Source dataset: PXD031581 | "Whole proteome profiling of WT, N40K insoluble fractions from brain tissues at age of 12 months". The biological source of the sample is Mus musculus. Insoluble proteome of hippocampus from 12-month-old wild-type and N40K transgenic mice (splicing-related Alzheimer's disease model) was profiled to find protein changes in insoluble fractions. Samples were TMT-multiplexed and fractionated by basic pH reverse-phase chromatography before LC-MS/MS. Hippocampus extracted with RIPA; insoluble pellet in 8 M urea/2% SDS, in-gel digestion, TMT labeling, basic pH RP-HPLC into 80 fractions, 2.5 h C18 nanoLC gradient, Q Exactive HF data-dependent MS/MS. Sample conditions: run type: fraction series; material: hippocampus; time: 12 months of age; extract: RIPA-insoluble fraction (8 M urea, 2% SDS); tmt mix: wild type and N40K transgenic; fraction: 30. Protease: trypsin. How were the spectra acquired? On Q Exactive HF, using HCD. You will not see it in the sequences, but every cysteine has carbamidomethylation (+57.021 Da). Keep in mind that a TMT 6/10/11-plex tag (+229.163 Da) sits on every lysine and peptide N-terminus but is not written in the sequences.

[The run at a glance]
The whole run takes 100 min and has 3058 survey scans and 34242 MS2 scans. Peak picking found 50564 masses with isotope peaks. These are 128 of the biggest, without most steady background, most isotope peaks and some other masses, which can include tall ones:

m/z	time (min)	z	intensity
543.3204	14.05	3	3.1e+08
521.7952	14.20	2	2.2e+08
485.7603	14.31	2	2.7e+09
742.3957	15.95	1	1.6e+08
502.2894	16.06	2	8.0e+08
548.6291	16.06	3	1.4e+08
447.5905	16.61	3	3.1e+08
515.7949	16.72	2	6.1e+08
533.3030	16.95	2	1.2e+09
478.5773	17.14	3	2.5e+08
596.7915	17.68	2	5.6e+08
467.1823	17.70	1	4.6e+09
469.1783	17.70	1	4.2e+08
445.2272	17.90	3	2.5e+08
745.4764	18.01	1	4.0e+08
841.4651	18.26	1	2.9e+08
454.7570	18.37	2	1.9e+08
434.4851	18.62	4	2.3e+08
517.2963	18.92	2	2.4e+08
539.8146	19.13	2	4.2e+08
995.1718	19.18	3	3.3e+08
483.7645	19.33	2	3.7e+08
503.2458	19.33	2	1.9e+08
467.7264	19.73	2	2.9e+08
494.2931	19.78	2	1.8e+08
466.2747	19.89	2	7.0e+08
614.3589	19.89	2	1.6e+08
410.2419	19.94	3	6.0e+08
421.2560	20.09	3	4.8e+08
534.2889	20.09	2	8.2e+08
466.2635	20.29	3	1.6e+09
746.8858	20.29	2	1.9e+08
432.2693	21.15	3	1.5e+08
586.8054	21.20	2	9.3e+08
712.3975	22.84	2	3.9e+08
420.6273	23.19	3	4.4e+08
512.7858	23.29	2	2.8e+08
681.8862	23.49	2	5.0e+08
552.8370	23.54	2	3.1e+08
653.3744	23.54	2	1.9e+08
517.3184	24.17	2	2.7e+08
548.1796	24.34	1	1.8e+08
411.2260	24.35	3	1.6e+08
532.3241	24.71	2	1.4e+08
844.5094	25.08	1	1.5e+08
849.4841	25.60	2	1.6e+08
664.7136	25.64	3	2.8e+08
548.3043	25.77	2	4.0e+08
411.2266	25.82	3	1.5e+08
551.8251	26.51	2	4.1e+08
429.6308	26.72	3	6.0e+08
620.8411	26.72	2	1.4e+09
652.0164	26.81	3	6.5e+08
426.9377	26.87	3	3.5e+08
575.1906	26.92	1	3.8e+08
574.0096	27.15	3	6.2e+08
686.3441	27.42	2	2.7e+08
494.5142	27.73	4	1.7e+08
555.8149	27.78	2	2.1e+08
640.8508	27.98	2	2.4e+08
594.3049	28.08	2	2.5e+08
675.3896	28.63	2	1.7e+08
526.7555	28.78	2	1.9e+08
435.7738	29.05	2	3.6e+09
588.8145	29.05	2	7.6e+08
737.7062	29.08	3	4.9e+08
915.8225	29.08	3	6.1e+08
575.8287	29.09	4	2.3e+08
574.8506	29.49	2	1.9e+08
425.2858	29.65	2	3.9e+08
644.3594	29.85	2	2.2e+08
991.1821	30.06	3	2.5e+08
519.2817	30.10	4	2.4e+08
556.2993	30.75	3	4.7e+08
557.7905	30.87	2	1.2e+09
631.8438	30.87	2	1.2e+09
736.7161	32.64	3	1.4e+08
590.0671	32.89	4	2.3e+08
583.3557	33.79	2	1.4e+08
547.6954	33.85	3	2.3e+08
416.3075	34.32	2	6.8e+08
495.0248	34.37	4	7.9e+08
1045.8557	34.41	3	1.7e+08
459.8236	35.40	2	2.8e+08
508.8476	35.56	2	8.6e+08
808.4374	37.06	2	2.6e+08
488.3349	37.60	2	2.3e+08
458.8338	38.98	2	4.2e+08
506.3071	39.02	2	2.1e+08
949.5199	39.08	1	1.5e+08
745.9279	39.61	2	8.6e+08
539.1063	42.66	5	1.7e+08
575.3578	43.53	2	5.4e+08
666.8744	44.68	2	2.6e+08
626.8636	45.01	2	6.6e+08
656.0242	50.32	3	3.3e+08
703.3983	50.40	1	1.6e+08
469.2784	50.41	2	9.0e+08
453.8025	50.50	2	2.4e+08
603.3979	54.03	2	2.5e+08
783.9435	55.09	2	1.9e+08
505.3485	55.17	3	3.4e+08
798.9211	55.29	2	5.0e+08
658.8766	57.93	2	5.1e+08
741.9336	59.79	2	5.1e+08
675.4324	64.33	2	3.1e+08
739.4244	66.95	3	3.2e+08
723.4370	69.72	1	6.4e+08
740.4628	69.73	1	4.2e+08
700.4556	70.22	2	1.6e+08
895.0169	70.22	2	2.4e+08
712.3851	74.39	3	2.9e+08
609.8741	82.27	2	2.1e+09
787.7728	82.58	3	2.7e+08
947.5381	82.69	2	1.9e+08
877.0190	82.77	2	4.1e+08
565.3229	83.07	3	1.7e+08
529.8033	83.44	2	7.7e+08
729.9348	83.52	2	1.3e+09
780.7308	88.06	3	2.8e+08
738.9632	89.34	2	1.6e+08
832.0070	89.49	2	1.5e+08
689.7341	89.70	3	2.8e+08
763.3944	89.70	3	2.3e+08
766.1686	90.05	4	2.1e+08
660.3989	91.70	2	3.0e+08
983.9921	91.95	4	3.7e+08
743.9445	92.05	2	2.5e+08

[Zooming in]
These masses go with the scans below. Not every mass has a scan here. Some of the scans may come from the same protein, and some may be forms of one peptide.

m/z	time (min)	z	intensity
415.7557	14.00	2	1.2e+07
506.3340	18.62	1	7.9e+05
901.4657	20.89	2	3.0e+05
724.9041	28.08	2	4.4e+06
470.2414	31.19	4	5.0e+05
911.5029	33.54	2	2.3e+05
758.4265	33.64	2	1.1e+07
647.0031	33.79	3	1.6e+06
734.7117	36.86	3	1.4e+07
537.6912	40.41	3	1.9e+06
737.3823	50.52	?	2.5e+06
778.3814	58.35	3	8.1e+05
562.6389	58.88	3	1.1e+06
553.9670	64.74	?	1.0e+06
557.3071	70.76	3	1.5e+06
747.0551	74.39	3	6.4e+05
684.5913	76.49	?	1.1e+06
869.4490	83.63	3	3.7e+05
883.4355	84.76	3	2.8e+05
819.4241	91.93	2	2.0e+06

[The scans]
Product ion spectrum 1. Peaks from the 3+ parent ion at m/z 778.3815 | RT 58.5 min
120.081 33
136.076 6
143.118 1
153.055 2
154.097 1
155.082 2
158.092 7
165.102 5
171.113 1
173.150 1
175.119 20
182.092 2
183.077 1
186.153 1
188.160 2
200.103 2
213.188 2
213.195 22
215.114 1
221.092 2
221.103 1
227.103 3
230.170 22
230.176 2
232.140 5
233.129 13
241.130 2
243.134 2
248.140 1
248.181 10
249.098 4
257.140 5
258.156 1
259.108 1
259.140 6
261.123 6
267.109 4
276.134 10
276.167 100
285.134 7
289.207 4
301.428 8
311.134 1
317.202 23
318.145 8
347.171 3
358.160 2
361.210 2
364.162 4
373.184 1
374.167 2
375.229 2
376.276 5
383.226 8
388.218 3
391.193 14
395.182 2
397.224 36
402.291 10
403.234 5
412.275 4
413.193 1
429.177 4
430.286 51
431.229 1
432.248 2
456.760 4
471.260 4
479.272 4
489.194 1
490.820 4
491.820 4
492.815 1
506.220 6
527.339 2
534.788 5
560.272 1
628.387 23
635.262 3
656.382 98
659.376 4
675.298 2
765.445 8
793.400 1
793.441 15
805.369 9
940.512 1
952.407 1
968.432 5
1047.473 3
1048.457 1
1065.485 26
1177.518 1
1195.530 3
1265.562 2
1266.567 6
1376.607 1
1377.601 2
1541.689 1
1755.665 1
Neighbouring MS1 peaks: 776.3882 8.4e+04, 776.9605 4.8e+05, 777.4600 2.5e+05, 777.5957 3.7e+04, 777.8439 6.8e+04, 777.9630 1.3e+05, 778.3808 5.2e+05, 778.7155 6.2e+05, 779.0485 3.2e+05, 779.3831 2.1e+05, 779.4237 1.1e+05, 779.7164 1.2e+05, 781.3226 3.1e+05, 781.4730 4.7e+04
Peptide call: SLPEHFQAEPYGLEDDTR - very strong, 99%
Peak annotations: 175.119: y1, 276.167: y2, 391.193: y3, 506.220: y4, 635.262: y5, 805.369: y7, 968.432: y8, 1065.485: y9, 1265.562: y11, 317.202: b1, 430.286: b2, 527.339: b3, 656.382: b4, 793.441: b5, 397.224: b5 2+, 940.512: b6, 534.788: b7 2+, 793.400: b12 2+, 158.092: y1-NH3, 258.156: y2-H2O, 259.140: y2-NH3, 373.184: y3-H2O, 374.167: y3-NH3, 489.194: y4-NH3, 1047.473: y9-H2O, 1048.457: y9-NH3, 1376.607: y12-NH3, 412.275: b2-H2O, 388.218: b5-H2O 2+, 289.207: a1, 402.291: a2, 628.387: a4, 765.445: a5, 143.118: internal-GL-CO, 171.113: internal-GL, 200.103: internal-QA, 221.092: internal-YG, 227.103: internal-PE, 233.129: internal-PY-CO, 243.134: internal-LE, 248.140: internal-FQ-CO, 249.098: internal-EH-H2O, 257.140: internal-HF-CO, 261.123: internal-PY, 267.109: internal-EH, 276.134: internal-FQ, 285.134: internal-HF, 318.145: internal-PYG, 347.171: internal-FQA, 358.160: internal-LED, 364.162: internal-PEH, 413.193: internal-HFQ, 431.229: internal-PYGL, 560.272: internal-PYGLE, 675.298: internal-PYGLED, 120.081: imm(F), 136.076: imm(Y), 230.170: tag ion, 1377.601: y12-NH3 iso1

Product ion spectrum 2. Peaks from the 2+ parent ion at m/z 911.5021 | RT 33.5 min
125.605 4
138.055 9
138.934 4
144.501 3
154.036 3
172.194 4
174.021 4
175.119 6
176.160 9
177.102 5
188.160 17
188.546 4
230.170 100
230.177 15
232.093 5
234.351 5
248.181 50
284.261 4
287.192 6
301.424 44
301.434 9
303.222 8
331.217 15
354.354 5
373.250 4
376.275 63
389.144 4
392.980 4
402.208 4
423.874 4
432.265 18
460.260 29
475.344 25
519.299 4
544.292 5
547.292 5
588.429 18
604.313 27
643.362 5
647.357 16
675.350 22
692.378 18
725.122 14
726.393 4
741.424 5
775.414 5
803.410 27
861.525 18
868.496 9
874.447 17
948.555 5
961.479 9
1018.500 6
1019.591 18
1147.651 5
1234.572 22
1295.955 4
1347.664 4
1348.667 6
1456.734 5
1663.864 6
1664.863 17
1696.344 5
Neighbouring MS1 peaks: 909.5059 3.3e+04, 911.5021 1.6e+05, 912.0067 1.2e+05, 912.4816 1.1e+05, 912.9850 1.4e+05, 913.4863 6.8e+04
Peptide call: TESGAQASGSELVK - very strong, 99%
Peak annotations: 376.275: y1, 475.344: y2, 588.429: y3, 861.525: y6, 948.555: y7, 1019.591: y8, 1147.651: y9, 331.217: b1, 460.260: b2, 547.292: b3, 604.313: b4, 675.350: b5, 803.410: b6, 874.447: b7, 961.479: b8, 1018.500: b9, 1234.572: b11, 1347.664: b12, 303.222: a1, 432.265: a2, 519.299: a3, 647.357: a5, 775.414: a6, 232.093: internal-SGS, 230.170: tag ion, 1348.667: b12 iso1

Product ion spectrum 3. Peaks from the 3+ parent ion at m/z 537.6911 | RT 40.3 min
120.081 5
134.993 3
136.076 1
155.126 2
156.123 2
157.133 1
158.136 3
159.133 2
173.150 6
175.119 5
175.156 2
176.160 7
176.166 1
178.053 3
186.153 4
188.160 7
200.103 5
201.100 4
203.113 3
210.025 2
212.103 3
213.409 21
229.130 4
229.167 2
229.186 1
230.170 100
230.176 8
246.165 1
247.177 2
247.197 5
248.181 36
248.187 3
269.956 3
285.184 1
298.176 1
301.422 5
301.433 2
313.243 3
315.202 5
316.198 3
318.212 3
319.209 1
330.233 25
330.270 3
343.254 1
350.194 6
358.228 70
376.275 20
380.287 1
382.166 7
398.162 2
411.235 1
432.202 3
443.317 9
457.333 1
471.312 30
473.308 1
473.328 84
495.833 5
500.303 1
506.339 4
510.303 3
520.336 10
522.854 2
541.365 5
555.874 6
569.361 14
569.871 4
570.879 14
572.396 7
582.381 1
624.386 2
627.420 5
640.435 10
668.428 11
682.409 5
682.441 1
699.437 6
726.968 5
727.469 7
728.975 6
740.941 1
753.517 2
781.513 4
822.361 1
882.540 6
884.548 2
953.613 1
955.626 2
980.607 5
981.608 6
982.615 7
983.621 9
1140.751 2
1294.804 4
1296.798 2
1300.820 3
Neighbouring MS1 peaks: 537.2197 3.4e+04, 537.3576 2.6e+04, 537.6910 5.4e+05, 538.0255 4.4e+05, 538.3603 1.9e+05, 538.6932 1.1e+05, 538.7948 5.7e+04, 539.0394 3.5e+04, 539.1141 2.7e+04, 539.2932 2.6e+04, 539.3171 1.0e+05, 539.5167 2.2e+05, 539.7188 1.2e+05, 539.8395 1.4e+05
Peptide call: QLPNKVPK - very strong, 99%
Peak annotations: 376.275: y1, 473.328: y2, 572.396: y3, 1140.751: y6, 570.879: y6 2+, 627.420: y7 2+, 358.228: b1, 471.312: b2, 682.409: b4, 520.336: b5 2+, 569.871: b6 2+, 330.233: a1, 443.317: a2, 569.361: internal-PNK, 668.428: internal-PNKV, 682.441: internal-LPNK, 230.170: tag ion

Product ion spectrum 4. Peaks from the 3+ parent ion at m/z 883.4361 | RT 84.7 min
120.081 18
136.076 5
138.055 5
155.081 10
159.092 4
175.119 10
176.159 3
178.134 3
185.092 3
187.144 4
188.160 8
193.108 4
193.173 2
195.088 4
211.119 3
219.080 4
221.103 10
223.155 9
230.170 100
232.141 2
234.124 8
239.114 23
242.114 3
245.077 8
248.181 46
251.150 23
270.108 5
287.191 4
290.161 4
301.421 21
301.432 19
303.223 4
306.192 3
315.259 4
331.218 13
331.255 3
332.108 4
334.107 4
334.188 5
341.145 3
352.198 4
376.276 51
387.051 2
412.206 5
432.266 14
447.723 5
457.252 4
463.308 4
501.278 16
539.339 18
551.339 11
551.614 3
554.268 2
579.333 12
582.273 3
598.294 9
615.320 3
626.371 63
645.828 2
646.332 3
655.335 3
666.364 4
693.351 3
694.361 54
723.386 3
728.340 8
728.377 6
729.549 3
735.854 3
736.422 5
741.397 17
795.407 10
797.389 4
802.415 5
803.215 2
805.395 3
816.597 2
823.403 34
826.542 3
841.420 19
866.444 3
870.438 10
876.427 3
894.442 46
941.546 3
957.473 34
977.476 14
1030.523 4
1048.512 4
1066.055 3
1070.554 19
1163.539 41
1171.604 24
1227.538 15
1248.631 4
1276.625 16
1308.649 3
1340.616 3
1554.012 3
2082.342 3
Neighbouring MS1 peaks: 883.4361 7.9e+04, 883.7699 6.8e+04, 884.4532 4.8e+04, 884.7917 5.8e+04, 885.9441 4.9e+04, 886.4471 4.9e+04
Peptide call: TTFDEAM[+15.9949]ADLHTLSEDSYK - very strong, 99%
Peak annotations: 376.276: y1, 539.339: y2, 626.371: y3, 741.397: y4, 870.438: y5, 957.473: y6, 1070.554: y7, 1171.604: y8, 331.218: b1, 432.266: b2, 579.333: b3, 694.361: b4, 823.403: b5, 894.442: b6, 1227.538: b9, 1340.616: b10, 723.386: y4-H2O, 645.828: y9-H2O 2+, 795.407: y12-H2O 2+, 805.395: b5-H2O, 876.427: b6-H2O, 977.476: b7-CH4SO, 1048.512: b8-CH4SO, 1163.539: b9-CH4SO, 1276.625: b10-CH4SO, 303.223: a1, 551.339: a3, 666.364: a4, 866.444: a6, 211.119: internal-HT-CO, 219.080: internal-AM[+15.9949], 221.103: internal-HT-H2O, 223.155: internal-LH-CO, 239.114: internal-HT, 245.077: internal-DE, 251.150: internal-LH, 332.108: internal-SED, 334.107: internal-M[+15.9949]AD, 334.188: internal-LHT-H2O, 352.198: internal-LHT, 120.081: imm(F), 136.076: imm(Y), 230.170: tag ion, 646.332: y9-H2O 2+ iso1

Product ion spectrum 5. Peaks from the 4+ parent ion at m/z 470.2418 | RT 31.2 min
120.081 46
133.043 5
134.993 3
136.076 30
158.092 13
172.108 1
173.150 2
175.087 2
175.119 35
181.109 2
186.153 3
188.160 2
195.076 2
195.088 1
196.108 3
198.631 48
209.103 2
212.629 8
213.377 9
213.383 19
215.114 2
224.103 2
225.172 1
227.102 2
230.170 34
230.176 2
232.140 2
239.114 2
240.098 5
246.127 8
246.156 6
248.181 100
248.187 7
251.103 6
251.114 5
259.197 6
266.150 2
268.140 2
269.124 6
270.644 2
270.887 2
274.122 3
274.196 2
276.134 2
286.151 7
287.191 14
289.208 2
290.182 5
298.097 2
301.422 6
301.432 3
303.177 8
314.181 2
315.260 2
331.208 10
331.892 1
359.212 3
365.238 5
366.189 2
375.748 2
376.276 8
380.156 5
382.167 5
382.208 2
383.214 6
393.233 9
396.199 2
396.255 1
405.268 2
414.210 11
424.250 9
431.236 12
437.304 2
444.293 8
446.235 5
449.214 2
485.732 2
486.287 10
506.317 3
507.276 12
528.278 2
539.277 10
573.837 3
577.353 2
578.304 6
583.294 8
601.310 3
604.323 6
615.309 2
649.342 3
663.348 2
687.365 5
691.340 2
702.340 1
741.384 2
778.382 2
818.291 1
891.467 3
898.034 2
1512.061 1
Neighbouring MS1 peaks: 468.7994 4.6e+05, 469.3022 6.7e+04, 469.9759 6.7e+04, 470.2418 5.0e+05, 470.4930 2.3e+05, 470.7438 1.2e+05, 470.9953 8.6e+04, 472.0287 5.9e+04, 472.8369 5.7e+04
Peptide call: GHDYERLEAFQQR - very strong, 99%
Peak annotations: 175.119: y1, 303.177: y2, 431.236: y3, 578.304: y4, 649.342: y5, 778.382: y6, 891.467: y7, 446.235: y7 2+, 287.191: b1, 424.250: b2, 212.629: b2 2+, 539.277: b3, 702.340: b4, 615.309: b8 2+, 158.092: y1-NH3, 286.151: y2-NH3, 414.210: y3-NH3, 485.732: b6-NH3 2+, 259.197: a1, 396.255: a2, 449.214: internal-YER, 528.278: internal-ERLE, 120.081: imm(F), 136.076: imm(Y), 230.170: tag ion

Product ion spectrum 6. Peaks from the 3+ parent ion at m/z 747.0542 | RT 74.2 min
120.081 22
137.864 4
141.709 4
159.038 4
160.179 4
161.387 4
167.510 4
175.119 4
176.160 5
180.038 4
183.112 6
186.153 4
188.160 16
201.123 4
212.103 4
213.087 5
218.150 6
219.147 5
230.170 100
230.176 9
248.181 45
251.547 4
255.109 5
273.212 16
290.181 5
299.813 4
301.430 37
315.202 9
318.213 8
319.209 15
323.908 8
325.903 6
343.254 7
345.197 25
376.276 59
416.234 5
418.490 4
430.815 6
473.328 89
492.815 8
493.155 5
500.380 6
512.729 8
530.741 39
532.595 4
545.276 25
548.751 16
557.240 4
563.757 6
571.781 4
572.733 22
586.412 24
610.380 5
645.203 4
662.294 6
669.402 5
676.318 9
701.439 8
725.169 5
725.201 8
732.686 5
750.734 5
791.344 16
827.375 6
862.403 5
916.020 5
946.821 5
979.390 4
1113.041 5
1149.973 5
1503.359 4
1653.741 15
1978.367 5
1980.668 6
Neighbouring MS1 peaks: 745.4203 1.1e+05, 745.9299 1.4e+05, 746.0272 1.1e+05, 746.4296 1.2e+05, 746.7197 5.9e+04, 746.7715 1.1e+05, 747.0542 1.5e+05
Peptide call: DAEMDRNFDTLDLPK with an M+1 precursor - strong, 90%; DAEMDRN[+0.9840]FDTLDLPK - very weak, 10%
A deamidated peptide is hard to tell from a heavier isotope of the unmodified one.
Peak annotations for the leading candidate: 376.276: y1, 473.328: y2, 586.412: y3, 701.439: y4, 345.197: b1, 416.234: b2, 545.276: b3, 676.318: b4, 791.344: b5, 662.294: b9 2+, 120.081: imm(F), 230.170: tag ion

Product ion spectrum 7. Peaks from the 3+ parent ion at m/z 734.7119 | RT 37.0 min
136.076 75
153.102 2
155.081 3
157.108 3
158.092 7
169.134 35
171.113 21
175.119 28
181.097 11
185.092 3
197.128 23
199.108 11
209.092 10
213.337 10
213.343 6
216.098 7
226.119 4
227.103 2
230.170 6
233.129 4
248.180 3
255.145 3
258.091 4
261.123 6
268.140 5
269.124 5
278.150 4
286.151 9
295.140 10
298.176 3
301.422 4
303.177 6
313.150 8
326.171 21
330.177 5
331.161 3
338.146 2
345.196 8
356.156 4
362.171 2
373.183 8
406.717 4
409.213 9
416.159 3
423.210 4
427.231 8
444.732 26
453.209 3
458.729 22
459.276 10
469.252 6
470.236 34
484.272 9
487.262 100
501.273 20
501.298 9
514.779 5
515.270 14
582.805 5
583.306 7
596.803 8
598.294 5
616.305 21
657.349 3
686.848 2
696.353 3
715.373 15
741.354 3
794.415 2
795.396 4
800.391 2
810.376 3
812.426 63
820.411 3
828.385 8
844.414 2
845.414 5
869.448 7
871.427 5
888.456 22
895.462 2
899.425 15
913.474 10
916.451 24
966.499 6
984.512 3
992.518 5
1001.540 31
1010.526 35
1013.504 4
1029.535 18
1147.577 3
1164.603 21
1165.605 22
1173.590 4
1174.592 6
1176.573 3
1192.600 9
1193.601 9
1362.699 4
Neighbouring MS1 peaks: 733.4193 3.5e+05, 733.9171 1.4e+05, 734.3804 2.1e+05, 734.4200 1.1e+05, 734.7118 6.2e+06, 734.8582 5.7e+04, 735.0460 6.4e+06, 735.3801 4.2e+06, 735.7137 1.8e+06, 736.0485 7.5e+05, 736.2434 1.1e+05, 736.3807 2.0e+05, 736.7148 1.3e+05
Peptide call: DRPCSAIYPTPVEPSQR - very strong, 99%
Peak annotations: 175.119: y1, 303.177: y2, 487.262: y4, 616.305: y5, 715.373: y6, 812.426: y7, 406.717: y7 2+, 913.474: y8, 1010.526: y9, 1173.590: y10, 345.196: b1, 501.298: b2, 845.414: b5, 423.210: b5 2+, 916.451: b6, 458.729: b6 2+, 1029.535: b7, 515.270: b7 2+, 1192.600: b8, 596.803: b8 2+, 157.108: y1-H2O, 158.092: y1-NH3, 286.151: y2-NH3, 373.183: y3-NH3, 469.252: y4-H2O, 470.236: y4-NH3, 598.294: y5-H2O, 794.415: y7-H2O, 795.396: y7-NH3, 895.462: y8-H2O, 992.518: y9-H2O, 484.272: b2-NH3, 741.354: b4-NH3, 828.385: b5-NH3, 899.425: b6-NH3, 1174.592: b8-H2O, 686.848: b10-H2O 2+, 888.456: a6, 1001.540: a7, 1164.603: a8, 169.134: internal-PV-CO, 171.113: internal-PT-CO, 181.097: internal-PT-H2O, 185.092: internal-PS, 197.128: internal-PV, 199.108: internal-PT, 209.092: internal-EP-H2O, 216.098: internal-SQ, 227.103: internal-EP, 233.129: internal-YP-CO, 258.091: internal-PC, 261.123: internal-YP, 295.140: internal-PSQ-H2O, 298.176: internal-TPV, 313.150: internal-PSQ, 326.171: internal-PVE, 362.171: internal-YPT, 416.159: internal-PCSA, 136.076: imm(Y), 230.170: tag ion, 1165.605: a8 iso1, 1193.601: b8 iso1

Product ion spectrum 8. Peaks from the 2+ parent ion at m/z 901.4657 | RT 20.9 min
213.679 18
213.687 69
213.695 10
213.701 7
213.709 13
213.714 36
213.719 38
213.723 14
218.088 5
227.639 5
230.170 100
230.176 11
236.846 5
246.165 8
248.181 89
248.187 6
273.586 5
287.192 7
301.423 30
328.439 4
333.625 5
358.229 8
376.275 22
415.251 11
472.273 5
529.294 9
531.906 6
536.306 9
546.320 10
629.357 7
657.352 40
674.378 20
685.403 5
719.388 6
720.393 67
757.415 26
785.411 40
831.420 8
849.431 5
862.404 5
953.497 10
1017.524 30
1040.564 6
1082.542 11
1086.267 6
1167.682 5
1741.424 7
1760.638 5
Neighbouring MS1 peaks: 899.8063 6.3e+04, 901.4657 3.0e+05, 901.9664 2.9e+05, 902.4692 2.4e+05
Peptide call: GAGGGQQPAEPSCK - very strong, 99%
Peak annotations: 376.275: y1, 536.306: y2, 720.393: y4, 849.431: y5, 1017.524: y7, 287.192: b1, 358.229: b2, 415.251: b3, 472.273: b4, 529.294: b5, 657.352: b6, 785.411: b7, 953.497: b9, 1082.542: b10, 831.420: y5-H2O, 629.357: a6, 757.415: a7, 230.170: tag ion

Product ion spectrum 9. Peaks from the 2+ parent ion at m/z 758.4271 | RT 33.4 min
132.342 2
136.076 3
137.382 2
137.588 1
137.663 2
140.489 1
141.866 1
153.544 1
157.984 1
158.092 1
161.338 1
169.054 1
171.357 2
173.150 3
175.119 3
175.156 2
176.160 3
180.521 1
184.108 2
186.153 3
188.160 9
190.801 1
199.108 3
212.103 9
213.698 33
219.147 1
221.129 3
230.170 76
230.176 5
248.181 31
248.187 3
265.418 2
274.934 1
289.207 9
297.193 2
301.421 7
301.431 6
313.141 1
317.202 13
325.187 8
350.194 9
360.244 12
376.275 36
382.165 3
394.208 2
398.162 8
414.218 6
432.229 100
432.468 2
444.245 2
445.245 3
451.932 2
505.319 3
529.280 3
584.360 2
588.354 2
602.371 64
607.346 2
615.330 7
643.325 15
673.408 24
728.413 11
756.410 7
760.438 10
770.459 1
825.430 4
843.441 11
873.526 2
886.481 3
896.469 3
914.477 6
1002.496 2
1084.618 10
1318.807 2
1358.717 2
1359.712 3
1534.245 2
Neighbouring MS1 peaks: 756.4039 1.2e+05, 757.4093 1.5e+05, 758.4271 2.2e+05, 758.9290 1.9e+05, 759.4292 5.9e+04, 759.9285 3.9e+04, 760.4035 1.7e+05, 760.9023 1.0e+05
Peptide call: SDPNLSAPEK - very strong, 99%
Peak annotations: 376.275: y1, 505.319: y2, 602.371: y3, 673.408: y4, 760.438: y5, 873.526: y6, 1084.618: y8, 317.202: b1, 432.229: b2, 529.280: b3, 643.325: b4, 756.410: b5, 843.441: b6, 914.477: b7, 584.360: y3-H2O, 414.218: b2-H2O, 825.430: b6-H2O, 896.469: b7-H2O, 289.207: a1, 615.330: a4, 728.413: a5, 886.481: a7, 184.108: internal-PN-CO, 212.103: internal-PN, 325.187: internal-PNL, 230.170: tag ion

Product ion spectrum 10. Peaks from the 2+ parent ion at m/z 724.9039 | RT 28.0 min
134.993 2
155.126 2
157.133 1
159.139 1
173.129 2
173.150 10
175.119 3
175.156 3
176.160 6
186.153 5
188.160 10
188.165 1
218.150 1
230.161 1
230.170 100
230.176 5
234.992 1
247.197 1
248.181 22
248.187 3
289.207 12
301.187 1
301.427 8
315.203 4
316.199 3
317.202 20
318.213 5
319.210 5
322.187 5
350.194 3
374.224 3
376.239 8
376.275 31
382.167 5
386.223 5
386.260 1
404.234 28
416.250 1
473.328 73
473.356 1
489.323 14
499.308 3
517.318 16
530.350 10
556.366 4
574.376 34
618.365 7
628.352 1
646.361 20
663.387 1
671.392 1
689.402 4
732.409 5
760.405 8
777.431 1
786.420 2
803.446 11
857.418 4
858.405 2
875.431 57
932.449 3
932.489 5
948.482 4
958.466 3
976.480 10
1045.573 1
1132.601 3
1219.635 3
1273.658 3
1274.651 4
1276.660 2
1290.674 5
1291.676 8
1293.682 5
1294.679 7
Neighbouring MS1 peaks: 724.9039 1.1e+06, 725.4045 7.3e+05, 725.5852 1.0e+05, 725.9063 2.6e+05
Peptide call: SSLENDTPK - very strong, 99%
Peak annotations: 376.275: y1, 473.328: y2, 574.376: y3, 689.402: y4, 803.446: y5, 932.489: y6, 1045.573: y7, 1132.601: y8, 317.202: b1, 404.234: b2, 517.318: b3, 646.361: b4, 760.405: b5, 875.431: b6, 976.480: b7, 556.366: y3-H2O, 671.392: y4-H2O, 786.420: y5-NH3, 386.223: b2-H2O, 499.308: b3-H2O, 628.352: b4-H2O, 857.418: b6-H2O, 858.405: b6-NH3, 958.466: b7-H2O, 289.207: a1, 376.239: a2, 489.323: a3, 618.365: a4, 732.409: a5, 948.482: a7, 230.170: tag ion

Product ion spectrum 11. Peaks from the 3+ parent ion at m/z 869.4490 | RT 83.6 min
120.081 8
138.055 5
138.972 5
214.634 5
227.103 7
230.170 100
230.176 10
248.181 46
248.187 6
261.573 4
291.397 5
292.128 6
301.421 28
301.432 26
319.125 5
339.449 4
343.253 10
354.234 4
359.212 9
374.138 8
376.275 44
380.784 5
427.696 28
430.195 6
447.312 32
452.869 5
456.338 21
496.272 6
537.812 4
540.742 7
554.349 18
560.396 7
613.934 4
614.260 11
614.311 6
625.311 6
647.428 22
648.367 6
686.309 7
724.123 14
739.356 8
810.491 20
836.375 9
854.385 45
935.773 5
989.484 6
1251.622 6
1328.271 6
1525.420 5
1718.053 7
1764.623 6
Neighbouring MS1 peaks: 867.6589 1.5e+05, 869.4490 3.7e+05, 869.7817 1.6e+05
Peptide call: EHENDPEM[+15.9949]LVDLQYSLAK with an M+1 precursor - strong, 95%
Peak annotations: 376.275: y1, 447.312: y2, 560.396: y3, 647.428: y4, 810.491: y5, 359.212: b1, 496.272: b2, 625.311: b3, 739.356: b4, 854.385: b5, 427.696: b5 2+, 540.742: b7 2+, 614.260: b8 2+, 836.375: b5-H2O, 374.138: internal-PEM[+15.9949], 230.170: tag ion

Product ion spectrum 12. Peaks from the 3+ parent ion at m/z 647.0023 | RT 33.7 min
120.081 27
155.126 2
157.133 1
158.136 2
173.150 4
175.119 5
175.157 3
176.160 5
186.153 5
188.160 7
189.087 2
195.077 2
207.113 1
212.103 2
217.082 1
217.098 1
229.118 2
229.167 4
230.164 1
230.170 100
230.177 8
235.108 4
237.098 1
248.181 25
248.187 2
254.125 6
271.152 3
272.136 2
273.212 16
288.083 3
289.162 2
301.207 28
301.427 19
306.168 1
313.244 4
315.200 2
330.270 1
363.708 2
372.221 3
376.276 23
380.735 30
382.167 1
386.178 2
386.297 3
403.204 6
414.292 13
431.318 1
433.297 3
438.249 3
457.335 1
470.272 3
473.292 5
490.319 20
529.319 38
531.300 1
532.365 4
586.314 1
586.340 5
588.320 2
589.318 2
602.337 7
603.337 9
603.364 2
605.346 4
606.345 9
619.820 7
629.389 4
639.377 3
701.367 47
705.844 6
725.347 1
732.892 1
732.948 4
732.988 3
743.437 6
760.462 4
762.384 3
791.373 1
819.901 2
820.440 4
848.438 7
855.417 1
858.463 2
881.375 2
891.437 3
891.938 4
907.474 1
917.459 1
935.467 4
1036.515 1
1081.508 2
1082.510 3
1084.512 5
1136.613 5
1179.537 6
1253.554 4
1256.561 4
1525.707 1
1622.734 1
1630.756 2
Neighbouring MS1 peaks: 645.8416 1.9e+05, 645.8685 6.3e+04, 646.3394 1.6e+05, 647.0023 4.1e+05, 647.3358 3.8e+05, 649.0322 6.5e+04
Peptide call: ALDGDFSEDNRNK - very strong, 99%
Peak annotations: 376.276: y1, 490.319: y2, 760.462: y4, 380.735: y4 2+, 438.249: y5 2+, 619.820: y8 2+, 705.844: y10 2+, 1525.707: y11, 819.901: y12 2+, 301.207: b1, 414.292: b2, 529.319: b3, 586.340: b4, 701.367: b5, 848.438: b6, 935.467: b7, 1179.537: b9, 725.347: b11 2+, 473.292: y2-NH3, 629.389: y3-NH3, 315.200: y3-NH3 2+, 743.437: y4-NH3, 372.221: y4-NH3 2+, 858.463: y5-NH3, 917.459: b7-H2O, 273.212: a1, 386.297: a2, 820.440: a6, 907.474: a7, 189.087: internal-SE-CO, 207.113: internal-FS-CO, 217.082: internal-SE, 217.098: internal-FS-H2O, 229.118: internal-LD, 235.108: internal-FS, 271.152: internal-NR, 288.083: internal-DGD, 386.178: internal-DNR, 120.081: imm(F), 230.170: tag ion

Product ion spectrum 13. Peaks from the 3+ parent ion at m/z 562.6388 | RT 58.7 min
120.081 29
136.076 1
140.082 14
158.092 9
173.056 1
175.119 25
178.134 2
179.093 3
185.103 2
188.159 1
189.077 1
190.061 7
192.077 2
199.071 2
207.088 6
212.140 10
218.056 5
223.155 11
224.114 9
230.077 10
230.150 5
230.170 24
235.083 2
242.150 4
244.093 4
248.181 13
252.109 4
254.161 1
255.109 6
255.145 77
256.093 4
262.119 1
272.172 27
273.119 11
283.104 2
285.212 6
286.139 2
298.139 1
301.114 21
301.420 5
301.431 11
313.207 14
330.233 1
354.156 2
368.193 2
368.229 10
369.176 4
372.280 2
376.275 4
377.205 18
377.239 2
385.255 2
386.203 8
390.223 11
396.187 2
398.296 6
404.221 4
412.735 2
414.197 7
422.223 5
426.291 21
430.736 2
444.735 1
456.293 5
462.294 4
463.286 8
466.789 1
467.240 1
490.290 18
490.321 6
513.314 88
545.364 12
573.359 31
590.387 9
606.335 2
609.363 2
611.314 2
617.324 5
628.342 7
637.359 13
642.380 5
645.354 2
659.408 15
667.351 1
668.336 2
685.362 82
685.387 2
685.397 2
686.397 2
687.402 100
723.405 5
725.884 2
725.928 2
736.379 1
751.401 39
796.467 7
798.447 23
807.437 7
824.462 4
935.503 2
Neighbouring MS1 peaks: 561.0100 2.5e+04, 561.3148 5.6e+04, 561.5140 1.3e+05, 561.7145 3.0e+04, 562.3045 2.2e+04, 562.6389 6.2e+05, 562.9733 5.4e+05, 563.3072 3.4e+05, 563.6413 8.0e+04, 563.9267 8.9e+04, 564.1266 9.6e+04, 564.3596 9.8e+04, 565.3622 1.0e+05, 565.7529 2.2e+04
Peptide call: M[+15.9949]LFNHIGDGALPR - very strong, 99%
Peak annotations: 175.119: y1, 272.172: y2, 385.255: y3, 456.293: y4, 513.314: y5, 628.342: y6, 685.362: y7, 798.447: y8, 935.503: y9, 377.205: b1, 490.290: b2, 637.359: b3, 751.401: b4, 444.735: b5 2+, 158.092: y1-NH3, 254.161: y2-H2O, 255.145: y2-NH3, 368.229: y3-NH3, 611.314: y6-NH3, 667.351: y7-H2O, 668.336: y7-NH3, 426.291: b2-CH4SO, 573.359: b3-CH4SO, 687.402: b4-CH4SO, 824.462: b5-CH4SO, 462.294: a2, 609.363: a3, 723.405: a4, 173.056: internal-GD, 224.114: internal-NH-CO, 230.077: internal-GDG, 242.150: internal-GAL, 244.093: internal-DGA, 252.109: internal-NH, 262.119: internal-FN, 286.139: internal-IGD, 301.114: internal-GDGA, 120.081: imm(F), 230.170: tag ion

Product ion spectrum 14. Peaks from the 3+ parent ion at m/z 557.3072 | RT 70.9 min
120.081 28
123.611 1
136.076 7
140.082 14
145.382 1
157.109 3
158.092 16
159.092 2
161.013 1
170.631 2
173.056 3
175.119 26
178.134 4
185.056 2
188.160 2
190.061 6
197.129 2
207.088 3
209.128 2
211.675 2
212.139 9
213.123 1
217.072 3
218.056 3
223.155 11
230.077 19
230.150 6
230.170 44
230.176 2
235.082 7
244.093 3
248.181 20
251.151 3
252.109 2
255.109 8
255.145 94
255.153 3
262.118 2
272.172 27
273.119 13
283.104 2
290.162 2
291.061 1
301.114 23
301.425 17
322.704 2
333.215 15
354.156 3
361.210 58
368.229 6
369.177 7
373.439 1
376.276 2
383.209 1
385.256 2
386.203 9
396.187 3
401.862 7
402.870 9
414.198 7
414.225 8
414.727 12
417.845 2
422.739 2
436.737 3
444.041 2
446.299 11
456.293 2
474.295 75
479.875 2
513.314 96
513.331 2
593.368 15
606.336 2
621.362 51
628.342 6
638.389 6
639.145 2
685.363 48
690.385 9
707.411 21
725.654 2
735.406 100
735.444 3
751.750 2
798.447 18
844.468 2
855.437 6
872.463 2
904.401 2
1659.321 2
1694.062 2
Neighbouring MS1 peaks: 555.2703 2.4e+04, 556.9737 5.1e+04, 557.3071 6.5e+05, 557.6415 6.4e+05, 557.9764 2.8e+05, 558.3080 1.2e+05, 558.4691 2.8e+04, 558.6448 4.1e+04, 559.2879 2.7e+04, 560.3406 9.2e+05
Relative to scan 13, this peptide measures about 15.99 Da lighter. The peaks in common include that scan's y1, y2, y3, y4, y5, y6, y7 and y8. Shifted by that mass, divided by the ion's charge: scan 13's b1 to 361.210, b2 to 474.295, b3 to 621.362, b4 to 735.406, b5 2+ to 436.737.
Peptide call: MLFNHIGDGALPR - very strong, 99%
Peak annotations: 175.119: y1, 272.172: y2, 385.256: y3, 456.293: y4, 513.314: y5, 628.342: y6, 685.363: y7, 798.447: y8, 361.210: b1, 474.295: b2, 621.362: b3, 735.406: b4, 872.463: b5, 436.737: b5 2+, 157.109: y1-H2O, 158.092: y1-NH3, 255.145: y2-NH3, 368.229: y3-NH3, 855.437: b5-NH3, 333.215: a1, 446.299: a2, 593.368: a3, 707.411: a4, 844.468: a5, 173.056: internal-GD, 223.155: internal-HI-CO, 230.077: internal-GDG, 244.093: internal-DGA, 251.151: internal-HI, 252.109: internal-NH, 262.118: internal-FN, 301.114: internal-GDGA, 120.081: imm(F), 230.170: tag ion

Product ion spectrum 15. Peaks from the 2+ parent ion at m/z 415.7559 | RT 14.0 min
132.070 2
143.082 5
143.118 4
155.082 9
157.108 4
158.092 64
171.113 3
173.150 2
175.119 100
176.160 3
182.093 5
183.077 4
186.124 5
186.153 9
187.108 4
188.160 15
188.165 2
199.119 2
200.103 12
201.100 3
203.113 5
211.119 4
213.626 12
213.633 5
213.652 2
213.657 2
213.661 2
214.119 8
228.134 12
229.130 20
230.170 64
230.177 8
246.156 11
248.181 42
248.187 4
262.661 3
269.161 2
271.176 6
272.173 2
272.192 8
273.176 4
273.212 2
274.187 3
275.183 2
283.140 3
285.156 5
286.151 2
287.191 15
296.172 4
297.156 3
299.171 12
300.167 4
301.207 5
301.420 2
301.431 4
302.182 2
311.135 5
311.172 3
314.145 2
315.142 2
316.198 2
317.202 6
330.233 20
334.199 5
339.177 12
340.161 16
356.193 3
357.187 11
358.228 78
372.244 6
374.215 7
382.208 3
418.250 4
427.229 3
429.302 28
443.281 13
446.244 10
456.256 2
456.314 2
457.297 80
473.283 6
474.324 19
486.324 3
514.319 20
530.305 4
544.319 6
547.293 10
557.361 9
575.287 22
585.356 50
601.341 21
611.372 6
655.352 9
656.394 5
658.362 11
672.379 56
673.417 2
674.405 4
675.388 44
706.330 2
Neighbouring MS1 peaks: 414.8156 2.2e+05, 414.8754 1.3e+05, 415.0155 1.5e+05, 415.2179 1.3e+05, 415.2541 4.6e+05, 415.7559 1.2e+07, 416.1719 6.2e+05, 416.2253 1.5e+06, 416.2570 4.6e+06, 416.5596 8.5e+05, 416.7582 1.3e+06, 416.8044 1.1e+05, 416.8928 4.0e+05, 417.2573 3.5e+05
Peptide call: AAAAAAR - very strong, 99%
Peak annotations: 175.119: y1, 246.156: y2, 530.305: y6, 301.207: b1, 372.244: b2, 443.281: b3, 514.319: b4, 585.356: b5, 656.394: b6, 157.108: y1-H2O, 158.092: y1-NH3, 229.130: y2-NH3, 300.167: y3-NH3, 273.212: a1, 486.324: a4, 557.361: a5, 214.119: internal-AAA, 285.156: internal-AAAA, 230.170: tag ion

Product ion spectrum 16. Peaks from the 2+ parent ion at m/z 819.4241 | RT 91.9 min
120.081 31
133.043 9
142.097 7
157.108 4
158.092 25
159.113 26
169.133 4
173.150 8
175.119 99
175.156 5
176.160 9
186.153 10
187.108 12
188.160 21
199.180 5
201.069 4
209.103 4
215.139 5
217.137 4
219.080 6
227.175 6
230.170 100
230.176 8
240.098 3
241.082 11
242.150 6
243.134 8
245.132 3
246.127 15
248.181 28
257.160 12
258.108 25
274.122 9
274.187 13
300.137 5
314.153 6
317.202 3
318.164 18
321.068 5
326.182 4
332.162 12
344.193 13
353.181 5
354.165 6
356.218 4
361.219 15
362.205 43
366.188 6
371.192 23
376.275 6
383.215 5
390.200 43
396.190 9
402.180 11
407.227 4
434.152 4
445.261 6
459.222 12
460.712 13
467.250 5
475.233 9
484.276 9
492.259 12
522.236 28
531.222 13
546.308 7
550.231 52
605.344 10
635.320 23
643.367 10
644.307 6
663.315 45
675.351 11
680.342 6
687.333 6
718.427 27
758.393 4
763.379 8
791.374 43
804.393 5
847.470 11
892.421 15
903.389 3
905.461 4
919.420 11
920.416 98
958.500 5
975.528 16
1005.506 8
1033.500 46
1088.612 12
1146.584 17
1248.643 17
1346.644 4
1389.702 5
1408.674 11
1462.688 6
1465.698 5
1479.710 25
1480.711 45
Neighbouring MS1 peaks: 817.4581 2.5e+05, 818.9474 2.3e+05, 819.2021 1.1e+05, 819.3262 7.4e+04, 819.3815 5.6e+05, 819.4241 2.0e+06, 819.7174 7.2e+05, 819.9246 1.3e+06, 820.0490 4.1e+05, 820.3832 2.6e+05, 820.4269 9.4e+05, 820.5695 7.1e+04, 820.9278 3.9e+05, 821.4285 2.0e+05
Peptide call: CCIQELLMSVR - very strong, 99%
Peak annotations: 175.119: y1, 274.187: y2, 361.219: y3, 492.259: y4, 605.344: y5, 718.427: y6, 847.470: y7, 975.528: y8, 1088.612: y9, 1248.643: y10, 390.200: b1, 550.231: b2, 663.315: b3, 791.374: b4, 920.416: b5, 1033.500: b6, 1146.584: b7, 157.108: y1-H2O, 158.092: y1-NH3, 257.160: y2-NH3, 344.193: y3-NH3, 475.233: y4-NH3, 958.500: y8-NH3, 903.389: b5-NH3, 1346.644: b9-H2O, 362.205: a1, 522.236: a2, 635.320: a3, 763.379: a4, 892.421: a5, 1005.506: a6, 159.113: internal-SV-CO, 187.108: internal-SV, 199.180: internal-LL-CO, 201.069: internal-MS-H2O, 215.139: internal-EL-CO, 217.137: internal-LM-CO, 219.080: internal-MS, 227.175: internal-LL, 240.098: internal-QE-H2O, 242.150: internal-IQ, 243.134: internal-EL, 245.132: internal-LM, 246.127: internal-CI-CO, 258.108: internal-QE, 274.122: internal-CI, 314.153: internal-LMS-H2O, 332.162: internal-LMS, 353.181: internal-IQE-H2O, 356.218: internal-ELL, 371.192: internal-IQE, 402.180: internal-CIQ, 484.276: internal-IQEL, 531.222: internal-CIQE, 133.043: imm(C(cam)), 230.170: tag ion

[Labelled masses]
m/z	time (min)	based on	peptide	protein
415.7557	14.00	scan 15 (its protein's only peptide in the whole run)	AAAAAAR	Dst (or a close relative) (rests on one peptide)
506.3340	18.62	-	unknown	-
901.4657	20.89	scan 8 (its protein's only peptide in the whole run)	GAGGGQQPAEPSCK	Adra2a (rests on one peptide)
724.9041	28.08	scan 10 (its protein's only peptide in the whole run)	SSLENDTPK	Rftn1 (rests on one peptide)
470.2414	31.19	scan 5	GHDYERLEAFQQR	Dock4 (or a close relative)
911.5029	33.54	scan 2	TESGAQASGSELVK	Dock9
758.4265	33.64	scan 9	SDPNLSAPEK	Dock4
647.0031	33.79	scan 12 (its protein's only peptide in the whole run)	ALDGDFSEDNRNK	Tln2 (rests on one peptide)
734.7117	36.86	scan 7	DRPCSAIYPTPVEPSQR	Dock4
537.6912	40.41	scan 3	QLPNKVPK	Dock9
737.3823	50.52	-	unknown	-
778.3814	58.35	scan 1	SLPEHFQAEPYGLEDDTR	Arvcf
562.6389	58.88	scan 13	M[+15.9949]LFNHIGDGALPR	Dock4
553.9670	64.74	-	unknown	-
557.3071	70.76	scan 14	MLFNHIGDGALPR	Dock4
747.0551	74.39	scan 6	DAEMDRNFDTLDLPK with an M+1 precursor	Arvcf
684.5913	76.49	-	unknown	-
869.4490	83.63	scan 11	EHENDPEM[+15.9949]LVDLQYSLAK with an M+1 precursor	Dock9
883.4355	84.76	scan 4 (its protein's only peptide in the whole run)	TTFDEAM[+15.9949]ADLHTLSEDSYK	Sfn (rests on one peptide)
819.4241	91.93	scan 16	CCIQELLMSVR	Dock4

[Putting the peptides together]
- Scans 1 and 6: 2 peptides of Splicing regulator ARVCF (Arvcf, P98203). These scans cover residues 251-268 and 634-648 of its 962 residues.
- Scans 2, 3 and 11: 3 peptides of Dedicator of cytokinesis protein 9 (Dock9, Q8BIK4). These scans cover residues 148-155, 847-860 and 1597-1614 of its 2055 residues.
- Scans 5, 7, 9, 13, 14 and 16: 5 peptides of Dedicator of cytokinesis protein 4 (Dock4, P59764). These scans cover residues 733-743, 1348-1360 and 1729-1768 of its 1978 residues. 1 of the peptides could also come from a close relative.